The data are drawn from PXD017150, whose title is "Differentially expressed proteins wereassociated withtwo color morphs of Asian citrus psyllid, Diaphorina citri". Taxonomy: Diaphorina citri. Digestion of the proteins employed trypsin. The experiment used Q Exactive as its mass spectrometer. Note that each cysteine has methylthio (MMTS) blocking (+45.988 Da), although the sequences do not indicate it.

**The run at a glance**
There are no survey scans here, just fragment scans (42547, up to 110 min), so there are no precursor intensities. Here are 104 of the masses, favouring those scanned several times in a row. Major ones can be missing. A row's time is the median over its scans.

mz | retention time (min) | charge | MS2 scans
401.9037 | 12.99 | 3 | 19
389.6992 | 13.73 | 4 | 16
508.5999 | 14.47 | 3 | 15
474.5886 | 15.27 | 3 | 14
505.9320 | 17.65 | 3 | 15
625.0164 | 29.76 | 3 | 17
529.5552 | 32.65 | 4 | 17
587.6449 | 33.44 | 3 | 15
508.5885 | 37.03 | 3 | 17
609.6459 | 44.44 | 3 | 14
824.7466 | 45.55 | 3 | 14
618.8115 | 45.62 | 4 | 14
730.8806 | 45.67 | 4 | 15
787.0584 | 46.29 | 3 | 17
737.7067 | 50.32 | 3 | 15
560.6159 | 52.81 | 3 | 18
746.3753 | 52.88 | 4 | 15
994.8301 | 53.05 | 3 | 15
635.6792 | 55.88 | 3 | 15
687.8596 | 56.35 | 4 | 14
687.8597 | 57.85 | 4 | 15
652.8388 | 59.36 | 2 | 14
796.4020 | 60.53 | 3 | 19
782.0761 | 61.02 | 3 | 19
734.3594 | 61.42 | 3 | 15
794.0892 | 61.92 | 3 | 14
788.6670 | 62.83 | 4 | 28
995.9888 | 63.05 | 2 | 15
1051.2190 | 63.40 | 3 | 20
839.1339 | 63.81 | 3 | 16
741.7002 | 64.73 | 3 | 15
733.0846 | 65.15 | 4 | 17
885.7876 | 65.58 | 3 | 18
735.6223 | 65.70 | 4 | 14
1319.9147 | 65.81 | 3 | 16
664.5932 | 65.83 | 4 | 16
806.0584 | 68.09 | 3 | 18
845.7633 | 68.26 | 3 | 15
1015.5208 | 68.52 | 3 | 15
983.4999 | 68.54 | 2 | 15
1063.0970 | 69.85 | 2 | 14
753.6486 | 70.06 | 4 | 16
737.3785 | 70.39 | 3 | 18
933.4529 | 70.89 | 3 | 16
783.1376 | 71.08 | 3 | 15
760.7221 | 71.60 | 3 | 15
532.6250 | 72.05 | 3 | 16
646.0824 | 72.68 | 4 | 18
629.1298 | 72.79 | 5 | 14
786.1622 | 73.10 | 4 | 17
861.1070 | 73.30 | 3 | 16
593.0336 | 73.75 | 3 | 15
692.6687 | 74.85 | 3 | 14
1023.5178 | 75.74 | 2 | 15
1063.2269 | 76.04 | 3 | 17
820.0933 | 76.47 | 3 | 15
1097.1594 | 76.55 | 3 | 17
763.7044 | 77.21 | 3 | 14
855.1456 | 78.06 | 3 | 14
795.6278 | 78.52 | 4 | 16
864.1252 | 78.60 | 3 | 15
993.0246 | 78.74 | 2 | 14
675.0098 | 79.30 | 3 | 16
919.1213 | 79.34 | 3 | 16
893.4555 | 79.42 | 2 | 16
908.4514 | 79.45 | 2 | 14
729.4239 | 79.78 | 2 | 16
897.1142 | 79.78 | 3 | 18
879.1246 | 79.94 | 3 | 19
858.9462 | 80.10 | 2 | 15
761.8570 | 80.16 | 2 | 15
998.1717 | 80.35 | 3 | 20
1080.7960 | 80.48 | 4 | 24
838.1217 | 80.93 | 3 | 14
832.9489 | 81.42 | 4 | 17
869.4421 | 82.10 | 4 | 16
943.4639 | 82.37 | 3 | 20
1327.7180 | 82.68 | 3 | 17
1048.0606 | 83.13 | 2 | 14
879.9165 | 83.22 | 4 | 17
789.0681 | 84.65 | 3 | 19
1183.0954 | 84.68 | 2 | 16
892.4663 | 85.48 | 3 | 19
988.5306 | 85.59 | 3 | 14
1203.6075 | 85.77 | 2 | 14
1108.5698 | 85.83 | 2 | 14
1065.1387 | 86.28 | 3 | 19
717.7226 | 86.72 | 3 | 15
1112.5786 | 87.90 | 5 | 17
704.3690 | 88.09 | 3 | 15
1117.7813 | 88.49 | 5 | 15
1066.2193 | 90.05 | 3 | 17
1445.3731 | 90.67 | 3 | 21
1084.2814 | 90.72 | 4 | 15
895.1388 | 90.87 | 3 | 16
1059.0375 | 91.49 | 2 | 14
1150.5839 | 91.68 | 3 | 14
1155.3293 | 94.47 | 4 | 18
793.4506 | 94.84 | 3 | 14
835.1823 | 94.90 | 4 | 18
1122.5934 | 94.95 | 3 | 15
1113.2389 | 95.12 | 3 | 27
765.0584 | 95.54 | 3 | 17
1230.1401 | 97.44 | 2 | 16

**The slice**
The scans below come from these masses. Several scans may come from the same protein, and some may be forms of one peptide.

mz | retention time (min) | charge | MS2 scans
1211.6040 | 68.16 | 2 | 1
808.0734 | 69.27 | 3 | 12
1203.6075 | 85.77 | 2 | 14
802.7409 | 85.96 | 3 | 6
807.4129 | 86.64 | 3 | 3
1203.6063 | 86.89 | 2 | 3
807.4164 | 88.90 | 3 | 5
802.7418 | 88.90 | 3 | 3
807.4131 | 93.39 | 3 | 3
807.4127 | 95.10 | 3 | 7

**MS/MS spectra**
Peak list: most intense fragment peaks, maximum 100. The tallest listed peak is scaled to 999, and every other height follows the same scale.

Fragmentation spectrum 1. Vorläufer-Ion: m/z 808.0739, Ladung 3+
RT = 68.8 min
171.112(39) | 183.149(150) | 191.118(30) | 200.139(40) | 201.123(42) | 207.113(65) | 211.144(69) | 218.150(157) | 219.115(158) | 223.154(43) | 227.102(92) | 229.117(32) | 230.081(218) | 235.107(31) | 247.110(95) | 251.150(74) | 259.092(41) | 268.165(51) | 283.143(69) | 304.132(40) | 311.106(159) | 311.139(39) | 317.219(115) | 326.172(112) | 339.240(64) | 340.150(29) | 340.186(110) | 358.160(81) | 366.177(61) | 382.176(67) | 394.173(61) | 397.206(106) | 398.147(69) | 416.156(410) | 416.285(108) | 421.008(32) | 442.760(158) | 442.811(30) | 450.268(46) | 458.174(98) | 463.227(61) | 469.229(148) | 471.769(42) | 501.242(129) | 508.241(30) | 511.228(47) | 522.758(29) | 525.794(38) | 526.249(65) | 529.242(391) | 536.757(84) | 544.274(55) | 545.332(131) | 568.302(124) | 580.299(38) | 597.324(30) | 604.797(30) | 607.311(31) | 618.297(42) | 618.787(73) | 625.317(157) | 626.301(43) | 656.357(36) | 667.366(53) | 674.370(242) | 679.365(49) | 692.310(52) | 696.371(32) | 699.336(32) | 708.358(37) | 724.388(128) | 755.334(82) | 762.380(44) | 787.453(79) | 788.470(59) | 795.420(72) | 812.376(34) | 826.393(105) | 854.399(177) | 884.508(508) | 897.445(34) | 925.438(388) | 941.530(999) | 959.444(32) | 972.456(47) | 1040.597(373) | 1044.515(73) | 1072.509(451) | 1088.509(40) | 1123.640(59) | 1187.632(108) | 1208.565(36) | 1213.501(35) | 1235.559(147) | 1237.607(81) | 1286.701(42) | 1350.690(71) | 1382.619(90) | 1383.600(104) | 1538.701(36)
Sequences that fit:
  YDHLPEVAFYM[Oxidation]VGPIEEVVAK (confidence 99%)
From: ATP synthase subunit beta (LOC103512041, A0A3Q0J398)
Marked peaks: internal VA at 171.112; internal LP-CO at 183.149; y2-H2O+ at 200.139; y2-NH3+ at 201.123; internal LP at 211.144; y2+ at 218.150; internal M[Oxidation]V-CO at 219.115; internal HL-CO at 223.154; internal PE at 227.102; internal EV at 229.117; internal M[Oxidation]V at 247.110; internal HL at 251.150; internal EE at 259.092; internal GPI at 268.165; internal FY-CO at 283.143; internal M[Oxidation]VG at 304.132; internal YM[Oxidation] at 311.106; internal FY at 311.139; y3+ at 317.219; internal PEV at 326.172; internal EEV-H2O at 340.150; internal LPE at 340.186; internal EEV at 358.160; internal DHL at 366.177; internal AFY at 382.176; internal PEVA at 397.206; b3-H2O+ at 398.147; b3+ at 416.156; y4+ at 416.285; y8++ at 442.760; internal FYM[Oxidation] at 458.174; b8++ at 463.227; internal PIEE at 469.229; a4+ at 501.242; b4-H2O+ at 511.228; b4+ at 529.242; b9++ at 536.757; internal PEVAF at 544.274; y5+ at 545.332; b10++ at 618.297; b5+ at 626.301; y6-H2O+ at 656.357; internal PIEEVV at 667.366; y6+ at 674.370; b6+ at 755.334; y7+ at 787.453; b7+ at 854.399; y8+ at 884.508; a8+ at 897.445; b8+ at 925.438; y9+ at 941.530; y10+ at 1040.597; a9+ at 1044.515; b9+ at 1072.509; y11-CH4SO+ at 1123.640; y11+ at 1187.632; b10+ at 1235.559; y12-CH4SO+ at 1286.701; y12+ at 1350.690; b11+ at 1382.619; b13+ at 1538.701

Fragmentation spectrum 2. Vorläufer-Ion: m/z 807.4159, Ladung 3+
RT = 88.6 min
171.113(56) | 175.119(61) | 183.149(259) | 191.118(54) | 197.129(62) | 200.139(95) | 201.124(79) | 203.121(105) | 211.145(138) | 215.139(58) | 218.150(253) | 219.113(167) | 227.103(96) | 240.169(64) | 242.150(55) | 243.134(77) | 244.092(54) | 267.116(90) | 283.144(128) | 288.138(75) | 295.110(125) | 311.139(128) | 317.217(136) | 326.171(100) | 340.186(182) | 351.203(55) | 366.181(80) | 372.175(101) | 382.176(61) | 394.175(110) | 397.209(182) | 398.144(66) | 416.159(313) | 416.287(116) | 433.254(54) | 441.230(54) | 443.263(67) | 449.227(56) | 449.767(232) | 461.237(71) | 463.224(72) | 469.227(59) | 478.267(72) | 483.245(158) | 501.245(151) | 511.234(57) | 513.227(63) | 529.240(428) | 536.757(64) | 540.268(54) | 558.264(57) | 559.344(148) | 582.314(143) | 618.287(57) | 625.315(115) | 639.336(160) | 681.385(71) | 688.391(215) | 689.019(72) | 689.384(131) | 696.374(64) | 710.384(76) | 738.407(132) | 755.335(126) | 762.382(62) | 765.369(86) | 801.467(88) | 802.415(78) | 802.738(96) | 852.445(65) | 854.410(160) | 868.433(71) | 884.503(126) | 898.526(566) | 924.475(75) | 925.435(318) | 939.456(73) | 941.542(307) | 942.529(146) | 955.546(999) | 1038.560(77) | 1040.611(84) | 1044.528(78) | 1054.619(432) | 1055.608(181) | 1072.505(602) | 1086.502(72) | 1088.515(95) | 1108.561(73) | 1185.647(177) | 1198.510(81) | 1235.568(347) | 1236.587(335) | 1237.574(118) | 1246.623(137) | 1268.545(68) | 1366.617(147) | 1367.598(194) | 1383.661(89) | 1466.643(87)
Compared with scan 1, this peptide measures about 1.97 Da lighter. Recurring here: scan 1's b8++, b9+, b9++, b10+, b10++, y2+, y3+ and y4+. Shifted by that mass: scan 1's y11+ to 1185.647.
Sequences that fit:
  YDHLPEVAFYMVGPIEE[Methyl]VVAK (confidence 85%)
From: ATP synthase subunit beta (LOC103512041, A0A3Q0J398)
Marked peaks: internal VA at 171.113; internal LP-CO at 183.149; internal AF-CO at 191.118; y2-H2O+ at 200.139; y2-NH3+ at 201.124; internal LP at 211.145; internal IE-CO at 215.139; y2+ at 218.150; internal AF at 219.113; internal PE at 227.103; internal IE at 243.134; internal YM-CO at 267.116; internal FY-CO at 283.144; internal MVG at 288.138; internal YM at 295.110; internal FY at 311.139; y3+ at 317.217; internal PEV at 326.171; internal LPE at 340.186; internal EE[Methyl]V at 372.175; internal AFY at 382.176; internal PEVA at 397.209; b3-H2O+ at 398.144; b3+ at 416.159; y4+ at 416.287; y8++ at 449.767; b8++ at 463.224; y9++ at 478.267; internal PIEE[Methyl] at 483.245; a4+ at 501.245; b4-H2O+ at 511.234; b4+ at 529.240; b9++ at 536.757; y5+ at 559.344; internal PIEE[Methyl]V at 582.314; b10++ at 618.287; internal PIEE[Methyl]VV at 681.385; y6+ at 688.391; b6+ at 755.335; y7+ at 801.467; b7+ at 854.410; y8+ at 898.526; b8+ at 925.435; y9+ at 955.546; y10+ at 1054.619; b9+ at 1072.505; y11+ at 1185.647; b10+ at 1235.568; b11+ at 1366.617

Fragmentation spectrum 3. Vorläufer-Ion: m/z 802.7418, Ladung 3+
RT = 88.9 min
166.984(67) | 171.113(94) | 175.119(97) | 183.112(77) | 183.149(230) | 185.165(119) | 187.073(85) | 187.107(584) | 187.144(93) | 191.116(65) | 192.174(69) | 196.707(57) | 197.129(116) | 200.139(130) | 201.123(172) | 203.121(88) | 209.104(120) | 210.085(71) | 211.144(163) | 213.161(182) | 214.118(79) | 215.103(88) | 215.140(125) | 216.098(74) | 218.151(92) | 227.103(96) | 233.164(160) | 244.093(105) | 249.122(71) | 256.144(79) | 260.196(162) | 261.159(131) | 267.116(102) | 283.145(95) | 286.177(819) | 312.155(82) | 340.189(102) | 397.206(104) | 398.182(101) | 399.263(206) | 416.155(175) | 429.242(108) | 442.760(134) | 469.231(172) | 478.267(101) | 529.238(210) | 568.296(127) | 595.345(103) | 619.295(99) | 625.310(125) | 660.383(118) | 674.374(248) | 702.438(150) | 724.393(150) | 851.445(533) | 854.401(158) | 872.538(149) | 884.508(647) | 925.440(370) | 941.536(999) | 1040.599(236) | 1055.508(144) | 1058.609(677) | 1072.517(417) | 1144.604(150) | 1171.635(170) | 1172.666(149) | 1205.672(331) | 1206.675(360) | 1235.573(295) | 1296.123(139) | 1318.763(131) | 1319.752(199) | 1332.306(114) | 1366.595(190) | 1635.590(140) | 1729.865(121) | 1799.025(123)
Against scan 2, the neutral mass is about 14.02 Da lighter. Recurring here: scan 2's b3+, b4+, b7+, b8+, b9+, b10+, b11+ and y2+. Moved by the same mass, divided by the ion's charge: scan 2's y6+ to 674.374, y8+ to 884.508, y8++ to 442.760, y9+ to 941.536, y10+ to 1040.599.
Sequences that fit:
  YDHLPEVAFYMVGPIEEVVAK (confidence 99%)
From: ATP synthase subunit beta (LOC103512041, A0A3Q0J398)
Marked peaks: y2-H2O+ at 200.139; y2-NH3+ at 201.123; y2+ at 218.151; internal LPE at 340.189; internal PEVA at 397.206; y4-NH3+ at 399.263; b3+ at 416.155; y8++ at 442.760; internal PIEE at 469.231; b4+ at 529.238; internal PIEEV at 568.296; y6+ at 674.374; b7+ at 854.401; y8+ at 884.508; b8+ at 925.440; y9+ at 941.536; y10+ at 1040.599; b9+ at 1072.517; y11+ at 1171.635; b10+ at 1235.573; b11+ at 1366.595

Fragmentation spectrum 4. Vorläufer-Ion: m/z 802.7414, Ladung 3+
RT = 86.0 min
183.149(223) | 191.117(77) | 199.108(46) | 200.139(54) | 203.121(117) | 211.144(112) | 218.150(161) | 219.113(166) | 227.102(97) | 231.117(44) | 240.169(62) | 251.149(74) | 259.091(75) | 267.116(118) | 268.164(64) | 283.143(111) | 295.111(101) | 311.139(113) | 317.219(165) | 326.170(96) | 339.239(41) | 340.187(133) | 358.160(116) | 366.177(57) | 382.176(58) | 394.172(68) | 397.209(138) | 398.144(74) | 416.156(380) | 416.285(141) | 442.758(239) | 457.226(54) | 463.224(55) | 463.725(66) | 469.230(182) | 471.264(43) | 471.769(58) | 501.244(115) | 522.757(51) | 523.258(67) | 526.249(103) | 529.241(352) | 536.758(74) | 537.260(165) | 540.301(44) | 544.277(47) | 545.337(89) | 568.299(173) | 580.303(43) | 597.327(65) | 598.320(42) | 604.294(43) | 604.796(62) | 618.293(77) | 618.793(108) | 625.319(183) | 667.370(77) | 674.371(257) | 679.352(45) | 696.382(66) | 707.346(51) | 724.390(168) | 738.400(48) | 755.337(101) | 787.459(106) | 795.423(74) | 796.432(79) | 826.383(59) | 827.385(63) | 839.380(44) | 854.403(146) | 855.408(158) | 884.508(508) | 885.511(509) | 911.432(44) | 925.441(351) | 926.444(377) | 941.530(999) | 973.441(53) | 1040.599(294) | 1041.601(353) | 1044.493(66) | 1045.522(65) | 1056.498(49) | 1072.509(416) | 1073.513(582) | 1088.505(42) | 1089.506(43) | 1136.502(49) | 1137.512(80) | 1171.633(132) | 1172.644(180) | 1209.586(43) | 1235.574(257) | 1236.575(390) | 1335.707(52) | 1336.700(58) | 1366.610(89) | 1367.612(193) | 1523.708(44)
The same precursor as scan 3, but 3 min earlier. Recurring here: that scan's b11+, y2+, y6+, y8+, y8++, y9+, y10+ and y11+.
Sequences that fit:
  YDHLPEVAFYMVGPIEEVVAK (confidence 99%)
From: ATP synthase subunit beta (LOC103512041, A0A3Q0J398)
Marked peaks: internal LP-CO at 183.149; internal AF-CO at 191.117; internal PE-CO at 199.108; y2-H2O+ at 200.139; internal MV-CO at 203.121; internal LP at 211.144; y2+ at 218.150; internal AF at 219.113; internal PE at 227.102; internal MV at 231.117; internal HL at 251.149; internal EE at 259.091; internal YM-CO at 267.116; internal GPI at 268.164; internal FY-CO at 283.143; internal YM at 295.111; internal FY at 311.139; y3+ at 317.219; internal PEV at 326.170; internal LPE at 340.187; internal EEV at 358.160; internal DHL at 366.177; internal AFY at 382.176; internal PEVA at 397.209; b3-H2O+ at 398.144; b3+ at 416.156; y4+ at 416.285; y8++ at 442.758; internal EEVV at 457.226; b8++ at 463.224; internal PIEE at 469.230; y9++ at 471.264; a4+ at 501.244; b4+ at 529.241; b9++ at 536.758; internal PEVAF at 544.277; internal PIEEV at 568.299; b10++ at 618.293; b10++ iso1 at 618.793; internal PIEEVV at 667.370; y6+ at 674.371; b6+ at 755.337; y7+ at 787.459; b7+ at 854.403; b7+ iso1 at 855.408; y8+ at 884.508; y8+ iso1 at 885.511; b8+ at 925.441; b8+ iso1 at 926.444; y9+ at 941.530; y10+ at 1040.599; y10+ iso1 at 1041.601; b9+ at 1072.509; y11+ at 1171.633; y11+ iso1 at 1172.644; b10+ at 1235.574; b10+ iso1 at 1236.575; b11+ at 1366.610

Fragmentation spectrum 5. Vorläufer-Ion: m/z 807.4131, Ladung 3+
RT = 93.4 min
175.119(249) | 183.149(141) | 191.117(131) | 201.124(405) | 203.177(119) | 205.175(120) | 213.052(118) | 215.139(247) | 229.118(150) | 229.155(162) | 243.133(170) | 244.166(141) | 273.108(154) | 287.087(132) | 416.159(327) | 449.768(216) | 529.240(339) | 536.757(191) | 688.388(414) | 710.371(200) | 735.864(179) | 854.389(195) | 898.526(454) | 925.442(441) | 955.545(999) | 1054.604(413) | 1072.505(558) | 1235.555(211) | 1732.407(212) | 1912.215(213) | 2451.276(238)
Sequences that fit:
  YDHLPEVAFYMVGPIE[Methyl]EVVAK (confidence 45%)
  YDHLPEVAFYMVGPIEE[Methyl]VVAK (confidence 45%)
Positional isomers that this scan does not fully resolve.
From: ATP synthase subunit beta (LOC103512041, A0A3Q0J398)
Marked peaks for the first candidate: y2-NH3+ at 201.124; internal EV at 229.118; internal E[Methyl]E at 273.108; b3+ at 416.159; y8++ at 449.768; b4+ at 529.240; b9++ at 536.757; y6+ at 688.388; b7+ at 854.389; y8+ at 898.526; b8+ at 925.442; y9+ at 955.545; y10+ at 1054.604; b9+ at 1072.505; b10+ at 1235.555

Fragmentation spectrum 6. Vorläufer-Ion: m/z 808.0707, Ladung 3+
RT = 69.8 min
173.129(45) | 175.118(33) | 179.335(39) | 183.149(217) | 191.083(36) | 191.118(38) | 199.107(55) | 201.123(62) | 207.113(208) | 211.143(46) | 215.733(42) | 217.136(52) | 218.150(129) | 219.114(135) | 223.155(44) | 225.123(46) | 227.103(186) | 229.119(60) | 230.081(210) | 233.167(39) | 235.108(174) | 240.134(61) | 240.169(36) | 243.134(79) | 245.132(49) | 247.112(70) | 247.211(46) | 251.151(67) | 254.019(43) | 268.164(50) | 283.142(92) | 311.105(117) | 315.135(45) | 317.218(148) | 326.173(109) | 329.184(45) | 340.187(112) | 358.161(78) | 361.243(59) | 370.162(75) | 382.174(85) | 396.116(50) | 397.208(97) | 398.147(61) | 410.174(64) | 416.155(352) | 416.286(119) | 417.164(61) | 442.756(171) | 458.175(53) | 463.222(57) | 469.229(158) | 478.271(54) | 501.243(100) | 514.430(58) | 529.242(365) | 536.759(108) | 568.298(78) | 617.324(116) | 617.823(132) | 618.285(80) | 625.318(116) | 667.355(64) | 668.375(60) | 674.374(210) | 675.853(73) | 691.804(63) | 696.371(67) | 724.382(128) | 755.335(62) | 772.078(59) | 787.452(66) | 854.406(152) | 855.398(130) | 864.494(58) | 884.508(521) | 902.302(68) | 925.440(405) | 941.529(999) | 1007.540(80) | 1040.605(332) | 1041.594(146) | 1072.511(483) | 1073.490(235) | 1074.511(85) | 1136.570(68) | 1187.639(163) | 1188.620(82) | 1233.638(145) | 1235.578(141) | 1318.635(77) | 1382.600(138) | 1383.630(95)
Same precursor as scan 1. The peaks in common include scan 1's y4+, y6+, y7+, y8+, y8++, y9+, y10+ and y11+.
Sequences that fit:
  YDHLPEVAFYM[Oxidation]VGPIEEVVAK (confidence 99%)
From: ATP synthase subunit beta (LOC103512041, A0A3Q0J398)
Marked peaks: internal LP-CO at 183.149; internal AF-CO at 191.118; internal PE-CO at 199.107; y2-NH3+ at 201.123; internal LP at 211.143; y2+ at 218.150; internal AF at 219.114; internal HL-CO at 223.155; internal IE-H2O at 225.123; internal PE at 227.103; internal EV at 229.119; internal IE at 243.134; internal M[Oxidation]V at 247.112; internal HL at 251.151; internal GPI at 268.164; internal YM[Oxidation] at 311.105; y3+ at 317.218; internal PEV at 326.173; internal LPE at 340.187; internal EEV at 358.161; internal AFY at 382.174; internal PEVA at 397.208; b3-H2O+ at 398.147; internal YM[Oxidation]V at 410.174; b3+ at 416.155; y4+ at 416.286; y8++ at 442.756; internal FYM[Oxidation] at 458.175; b8++ at 463.222; internal PIEE at 469.229; a4+ at 501.243; b4+ at 529.242; b9++ at 536.759; internal PIEEV at 568.298; b10++ at 618.285; y6+ at 674.374; y12++ at 675.853; b11++ at 691.804; b6+ at 755.335; y7+ at 787.452; b7+ at 854.406; y8+ at 884.508; b8+ at 925.440; y9+ at 941.529; y10+ at 1040.605; b9+ at 1072.511; y11+ at 1187.639; b10+ at 1235.578; b11+ at 1382.600

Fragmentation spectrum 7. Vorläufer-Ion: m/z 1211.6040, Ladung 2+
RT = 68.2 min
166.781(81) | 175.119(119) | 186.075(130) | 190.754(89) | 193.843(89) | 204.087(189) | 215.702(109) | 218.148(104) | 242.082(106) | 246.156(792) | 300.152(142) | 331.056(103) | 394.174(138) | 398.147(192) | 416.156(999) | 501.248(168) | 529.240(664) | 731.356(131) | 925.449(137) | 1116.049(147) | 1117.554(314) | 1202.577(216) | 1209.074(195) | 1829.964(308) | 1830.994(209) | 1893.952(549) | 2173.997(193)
Same neutral mass as scan 6, at another charge, but 2 min earlier. Recurring here: scan 6's b3+, b4+, b8+ and y2+.
Sequences that fit:
  YDHLPEVAFYM[Oxidation]VGPIEEVVAK (confidence 60%)
From: ATP synthase subunit beta (LOC103512041, A0A3Q0J398), if the peptide is right
Marked peaks: y2+ at 218.148; b3-H2O+ at 398.147; b3+ at 416.156; a4+ at 501.248; b4+ at 529.240; b8+ at 925.449; prec-H2O++ at 1202.577; y17-CH4SO+ at 1829.964; y17+ at 1893.952

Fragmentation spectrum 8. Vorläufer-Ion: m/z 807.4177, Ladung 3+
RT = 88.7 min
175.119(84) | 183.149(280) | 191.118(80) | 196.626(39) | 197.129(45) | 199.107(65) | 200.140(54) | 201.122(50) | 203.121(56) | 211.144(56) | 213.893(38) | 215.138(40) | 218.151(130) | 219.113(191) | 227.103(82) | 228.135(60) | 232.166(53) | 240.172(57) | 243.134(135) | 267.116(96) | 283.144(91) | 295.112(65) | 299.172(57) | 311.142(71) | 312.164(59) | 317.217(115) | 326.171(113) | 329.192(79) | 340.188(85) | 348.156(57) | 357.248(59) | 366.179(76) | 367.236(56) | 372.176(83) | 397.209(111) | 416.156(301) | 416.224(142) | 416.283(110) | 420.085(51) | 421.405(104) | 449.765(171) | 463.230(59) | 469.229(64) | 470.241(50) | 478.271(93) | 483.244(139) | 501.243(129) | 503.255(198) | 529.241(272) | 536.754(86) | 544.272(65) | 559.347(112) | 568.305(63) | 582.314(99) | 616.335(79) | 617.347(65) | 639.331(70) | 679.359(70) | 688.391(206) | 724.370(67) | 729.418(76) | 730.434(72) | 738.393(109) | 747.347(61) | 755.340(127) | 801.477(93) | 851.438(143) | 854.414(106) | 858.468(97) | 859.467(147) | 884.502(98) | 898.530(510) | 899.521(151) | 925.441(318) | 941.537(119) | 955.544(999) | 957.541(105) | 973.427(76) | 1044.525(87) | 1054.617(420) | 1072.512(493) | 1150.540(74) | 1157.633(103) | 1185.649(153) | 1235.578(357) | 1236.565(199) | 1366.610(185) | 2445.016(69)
Same precursor as scan 2 and at about the same time. Shared peaks include scan 2's y6+, y7+, y8+, y8++, y9+, y9++, y10+ and y11+.
Sequences that fit:
  YDHLPEVAFYMVGPIEE[Methyl]VVAK (confidence 85%)
From: ATP synthase subunit beta (LOC103512041, A0A3Q0J398)
Marked peaks: internal LP-CO at 183.149; internal AF-CO at 191.118; internal PE-CO at 199.107; y2-H2O+ at 200.140; y2-NH3+ at 201.122; internal LP at 211.144; internal IE-CO at 215.138; y2+ at 218.151; internal AF at 219.113; internal PE at 227.103; internal IE at 243.134; internal YM-CO at 267.116; internal FY-CO at 283.144; internal YM at 295.112; internal FY at 311.142; y3+ at 317.217; internal PEV at 326.171; internal LPE at 340.188; internal DHL at 366.179; internal VGPI at 367.236; internal EE[Methyl]V at 372.176; internal PEVA at 397.209; b3+ at 416.156; y4+ at 416.283; y8++ at 449.765; b8++ at 463.230; y9++ at 478.271; internal PIEE[Methyl] at 483.244; a4+ at 501.243; b4+ at 529.241; b9++ at 536.754; y5+ at 559.347; internal PIEE[Methyl]V at 582.314; y6+ at 688.391; b6+ at 755.340; y7+ at 801.477; b7+ at 854.414; y8+ at 898.530; b8+ at 925.441; y9+ at 955.544; y10+ at 1054.617; b9+ at 1072.512; y11+ at 1185.649; b10+ at 1235.578; b11+ at 1366.610

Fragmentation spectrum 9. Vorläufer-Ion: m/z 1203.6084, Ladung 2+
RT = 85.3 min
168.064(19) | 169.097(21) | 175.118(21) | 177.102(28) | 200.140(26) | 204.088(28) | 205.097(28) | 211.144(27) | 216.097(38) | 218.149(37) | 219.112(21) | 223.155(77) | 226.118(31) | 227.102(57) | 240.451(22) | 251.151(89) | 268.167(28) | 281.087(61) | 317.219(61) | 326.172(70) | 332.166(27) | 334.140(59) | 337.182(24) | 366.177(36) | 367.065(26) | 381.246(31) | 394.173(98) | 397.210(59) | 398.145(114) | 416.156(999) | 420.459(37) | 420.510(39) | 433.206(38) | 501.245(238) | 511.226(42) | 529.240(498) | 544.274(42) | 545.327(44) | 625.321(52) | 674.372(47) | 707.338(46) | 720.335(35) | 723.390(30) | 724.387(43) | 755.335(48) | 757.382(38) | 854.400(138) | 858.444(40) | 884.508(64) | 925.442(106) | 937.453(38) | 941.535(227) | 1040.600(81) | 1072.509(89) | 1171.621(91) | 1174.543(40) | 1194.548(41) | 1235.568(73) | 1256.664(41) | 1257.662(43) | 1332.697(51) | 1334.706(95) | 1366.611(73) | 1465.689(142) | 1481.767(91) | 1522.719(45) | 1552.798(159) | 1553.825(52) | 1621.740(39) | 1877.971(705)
The same neutral mass as scan 4, in a different charge state. Shared peaks include that scan's b11+, y2+, y3+, y6+, y8+, y9+, y10+ and y11+.
Sequences that fit:
  YDHLPEVAFYMVGPIEEVVAK (confidence 99%)
From: ATP synthase subunit beta (LOC103512041, A0A3Q0J398)
Marked peaks: y2-H2O+ at 200.140; internal LP at 211.144; y2+ at 218.149; internal AF at 219.112; internal HL-CO at 223.155; internal PE at 227.102; internal HL at 251.151; internal GPI at 268.167; y3+ at 317.219; internal PEV at 326.172; internal DHL at 366.177; internal PEVA at 397.210; b3-H2O+ at 398.145; b3+ at 416.156; a4+ at 501.245; b4-H2O+ at 511.226; b4+ at 529.240; internal PEVAF at 544.274; y5+ at 545.327; y6+ at 674.372; internal PEVAFY at 707.338; b6+ at 755.335; b7+ at 854.400; y8+ at 884.508; b8+ at 925.442; y9+ at 941.535; y10+ at 1040.600; b9+ at 1072.509; y11+ at 1171.621; b10+ at 1235.568; y12+ at 1334.706; b11+ at 1366.611; b12+ at 1465.689; y13+ at 1481.767; b13+ at 1522.719; y14+ at 1552.798; y17+ at 1877.971

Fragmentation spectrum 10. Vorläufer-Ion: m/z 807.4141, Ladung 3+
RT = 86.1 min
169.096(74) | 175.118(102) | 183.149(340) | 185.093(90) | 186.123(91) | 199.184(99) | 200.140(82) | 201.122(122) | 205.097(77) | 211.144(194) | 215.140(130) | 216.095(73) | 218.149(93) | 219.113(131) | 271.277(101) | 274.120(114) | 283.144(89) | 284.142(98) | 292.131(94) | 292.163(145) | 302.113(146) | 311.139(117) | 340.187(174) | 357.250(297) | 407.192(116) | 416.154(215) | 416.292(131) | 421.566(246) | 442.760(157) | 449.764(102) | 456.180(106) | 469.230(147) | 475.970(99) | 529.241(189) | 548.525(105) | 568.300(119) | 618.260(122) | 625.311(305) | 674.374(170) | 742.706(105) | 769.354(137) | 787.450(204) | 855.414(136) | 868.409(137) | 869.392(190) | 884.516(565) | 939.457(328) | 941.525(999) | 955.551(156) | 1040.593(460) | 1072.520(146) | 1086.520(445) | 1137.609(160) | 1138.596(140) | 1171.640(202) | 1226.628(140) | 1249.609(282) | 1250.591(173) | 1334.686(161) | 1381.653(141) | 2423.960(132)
Same precursor as scan 2, but 2 min earlier. A modification may sit on another residue here, which would move the fragments between the two sites. Shared peaks include that scan's b3+, b4+, y2+ and y4+.
Sequences that fit:
  YDHLPE[Methyl]VAFYMVGPIEEVVAK (confidence 90%)
From: ATP synthase subunit beta (LOC103512041, A0A3Q0J398)
Marked peaks: internal LP-CO at 183.149; y2-H2O+ at 200.140; y2-NH3+ at 201.122; internal LP at 211.144; y2+ at 218.149; internal AF at 219.113; internal FY-CO at 283.144; internal FY at 311.139; internal PE[Methyl]V at 340.187; b3+ at 416.154; y4+ at 416.292; y8++ at 442.760; internal PIEE at 469.230; b4+ at 529.241; internal PIEEV at 568.300; y6+ at 674.374; b6+ at 769.354; y7+ at 787.450; b7+ at 868.409; y8+ at 884.516; b8+ at 939.457; y9+ at 941.525; y10+ at 1040.593; b9+ at 1086.520; y11+ at 1171.640; b10+ at 1249.609; y12+ at 1334.686

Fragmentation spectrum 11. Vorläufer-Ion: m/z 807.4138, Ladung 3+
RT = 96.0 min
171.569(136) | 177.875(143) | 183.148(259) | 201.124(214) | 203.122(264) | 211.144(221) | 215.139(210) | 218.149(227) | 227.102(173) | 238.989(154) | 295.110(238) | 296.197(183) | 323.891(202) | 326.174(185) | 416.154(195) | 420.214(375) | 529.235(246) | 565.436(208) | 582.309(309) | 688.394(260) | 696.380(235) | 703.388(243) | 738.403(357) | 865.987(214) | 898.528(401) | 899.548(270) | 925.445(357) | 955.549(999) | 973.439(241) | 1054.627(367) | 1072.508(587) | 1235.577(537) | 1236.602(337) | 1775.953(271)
Sequences that fit:
  YDHLPEVAFYMVGPIE[Methyl]EVVAK (confidence 45%)
  YDHLPEVAFYMVGPIEE[Methyl]VVAK (confidence 45%)
Positional isomers that this scan does not fully resolve.
From: ATP synthase subunit beta (LOC103512041, A0A3Q0J398)
Marked peaks for the first candidate: internal LP-CO at 183.148; y2-NH3+ at 201.124; internal LP at 211.144; y2+ at 218.149; internal PE at 227.102; internal YM at 295.110; internal PEV at 326.174; b3+ at 416.154; b4+ at 529.235; y6+ at 688.394; y8+ at 898.528; b8+ at 925.445; y9+ at 955.549; y10+ at 1054.627; b9+ at 1072.508; b10+ at 1235.577

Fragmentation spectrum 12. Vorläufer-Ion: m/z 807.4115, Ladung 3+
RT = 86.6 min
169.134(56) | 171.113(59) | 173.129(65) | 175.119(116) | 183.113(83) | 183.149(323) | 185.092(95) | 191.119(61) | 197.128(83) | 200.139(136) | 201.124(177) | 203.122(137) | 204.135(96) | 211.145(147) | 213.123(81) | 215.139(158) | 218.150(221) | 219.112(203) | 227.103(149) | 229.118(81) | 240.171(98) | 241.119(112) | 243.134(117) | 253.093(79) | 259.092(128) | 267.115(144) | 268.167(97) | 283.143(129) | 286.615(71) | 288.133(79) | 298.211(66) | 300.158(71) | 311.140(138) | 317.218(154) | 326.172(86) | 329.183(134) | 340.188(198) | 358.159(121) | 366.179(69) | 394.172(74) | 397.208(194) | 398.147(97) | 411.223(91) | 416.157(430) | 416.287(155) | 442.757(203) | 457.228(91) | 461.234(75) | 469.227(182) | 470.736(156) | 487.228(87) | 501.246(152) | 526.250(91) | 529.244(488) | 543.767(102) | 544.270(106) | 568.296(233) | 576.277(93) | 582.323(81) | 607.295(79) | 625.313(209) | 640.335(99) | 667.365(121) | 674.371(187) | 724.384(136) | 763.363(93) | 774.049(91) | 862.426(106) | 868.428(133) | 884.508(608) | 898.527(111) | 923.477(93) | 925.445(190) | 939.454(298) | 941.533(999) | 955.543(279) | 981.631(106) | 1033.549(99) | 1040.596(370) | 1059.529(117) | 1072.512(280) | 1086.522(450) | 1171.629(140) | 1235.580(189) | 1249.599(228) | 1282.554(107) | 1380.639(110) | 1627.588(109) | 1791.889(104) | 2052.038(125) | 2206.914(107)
Same precursor as scan 10. The peaks in common include that scan's y2+, y4+, y6+, y8+, y8++, y9+, y10+ and y11+.
Sequences that fit:
  YDHLPE[Methyl]VAFYMVGPIEEVVAK (confidence 85%)
From: ATP synthase subunit beta (LOC103512041, A0A3Q0J398)
Marked peaks: y2-H2O+ at 200.139; y2-NH3+ at 201.124; y2+ at 218.150; internal GPI at 268.167; y3+ at 317.218; internal PE[Methyl]V at 340.188; internal EEV at 358.159; internal DHL at 366.179; internal GPIE at 397.208; b3-H2O+ at 398.147; internal PE[Methyl]VA at 411.223; b3+ at 416.157; y4+ at 416.287; y8++ at 442.757; internal EEVV at 457.228; b8-H2O++ at 461.234; internal PIEE at 469.227; a4+ at 501.246; b4+ at 529.244; b9++ at 543.767; b9++ iso1 at 544.270; internal PIEEV at 568.296; internal PIEEVV at 667.365; y6+ at 674.371; b7+ at 868.428; y8+ at 884.508; b8+ at 939.454; y9+ at 941.533; y10+ at 1040.596; b9+ at 1086.522; y11+ at 1171.629; b10+ at 1249.599; b11+ at 1380.639

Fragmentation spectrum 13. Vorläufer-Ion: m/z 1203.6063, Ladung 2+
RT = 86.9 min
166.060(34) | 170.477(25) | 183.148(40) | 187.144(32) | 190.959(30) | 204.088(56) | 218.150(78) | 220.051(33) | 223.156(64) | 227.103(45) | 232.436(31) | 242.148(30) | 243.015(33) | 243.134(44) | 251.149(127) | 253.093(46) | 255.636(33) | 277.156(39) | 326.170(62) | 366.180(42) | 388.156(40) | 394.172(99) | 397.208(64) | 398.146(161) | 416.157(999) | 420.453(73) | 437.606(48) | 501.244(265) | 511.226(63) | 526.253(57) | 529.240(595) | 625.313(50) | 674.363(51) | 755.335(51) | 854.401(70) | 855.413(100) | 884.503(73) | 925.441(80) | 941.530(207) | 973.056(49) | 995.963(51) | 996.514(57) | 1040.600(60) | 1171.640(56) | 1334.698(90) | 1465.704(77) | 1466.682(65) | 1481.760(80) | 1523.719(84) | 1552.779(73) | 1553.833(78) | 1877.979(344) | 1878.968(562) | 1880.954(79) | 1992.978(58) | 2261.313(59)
Same precursor as scan 9, but 2 min later. Recurring here: scan 9's y6+, y8+, y9+, y10+, y11+, y12+, y13+ and y17+.
Sequences that fit:
  YDHLPEVAFYMVGPIEEVVAK (confidence 99%)
From: ATP synthase subunit beta (LOC103512041, A0A3Q0J398)
Marked peaks: y2+ at 218.150; internal HL-CO at 223.156; internal PE at 227.103; internal IE at 243.134; internal HL at 251.149; internal DH at 253.093; internal PEV at 326.170; internal DHL at 366.180; a3+ at 388.156; internal PEVA at 397.208; b3-H2O+ at 398.146; b3+ at 416.157; a4+ at 501.244; b4-H2O+ at 511.226; b4+ at 529.240; y6+ at 674.363; b6+ at 755.335; b7+ at 854.401; y8+ at 884.503; b8+ at 925.441; y9+ at 941.530; b17++ at 995.963; y10+ at 1040.600; y11+ at 1171.640; y12+ at 1334.698; y13+ at 1481.760; y17+ at 1877.979; y17+ iso1 at 1878.968

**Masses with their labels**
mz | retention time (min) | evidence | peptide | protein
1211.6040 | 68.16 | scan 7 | YDHLPEVAFYM[Oxidation]VGPIEEVVAK (uncertain) | ATP synthase subunit beta (A0A3Q0J398), if the peptide is right
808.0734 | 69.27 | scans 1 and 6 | YDHLPEVAFYM[Oxidation]VGPIEEVVAK | ATP synthase subunit beta (A0A3Q0J398)
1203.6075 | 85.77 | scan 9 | YDHLPEVAFYMVGPIEEVVAK | ATP synthase subunit beta (A0A3Q0J398)
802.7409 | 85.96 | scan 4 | YDHLPEVAFYMVGPIEEVVAK | ATP synthase subunit beta (A0A3Q0J398)
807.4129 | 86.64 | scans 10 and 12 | YDHLPE[Methyl]VAFYMVGPIEEVVAK | ATP synthase subunit beta (A0A3Q0J398)
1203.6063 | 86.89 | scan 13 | YDHLPEVAFYMVGPIEEVVAK | ATP synthase subunit beta (A0A3Q0J398)
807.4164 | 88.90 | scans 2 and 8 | YDHLPEVAFYMVGPIEE[Methyl]VVAK | ATP synthase subunit beta (A0A3Q0J398)
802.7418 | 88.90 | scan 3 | YDHLPEVAFYMVGPIEEVVAK | ATP synthase subunit beta (A0A3Q0J398)
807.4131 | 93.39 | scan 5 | YDHLPEVAFYMVGPIE[Methyl]EVVAK (site uncertain) | ATP synthase subunit beta (A0A3Q0J398)
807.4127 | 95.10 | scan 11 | YDHLPEVAFYMVGPIE[Methyl]EVVAK (site uncertain) | ATP synthase subunit beta (A0A3Q0J398)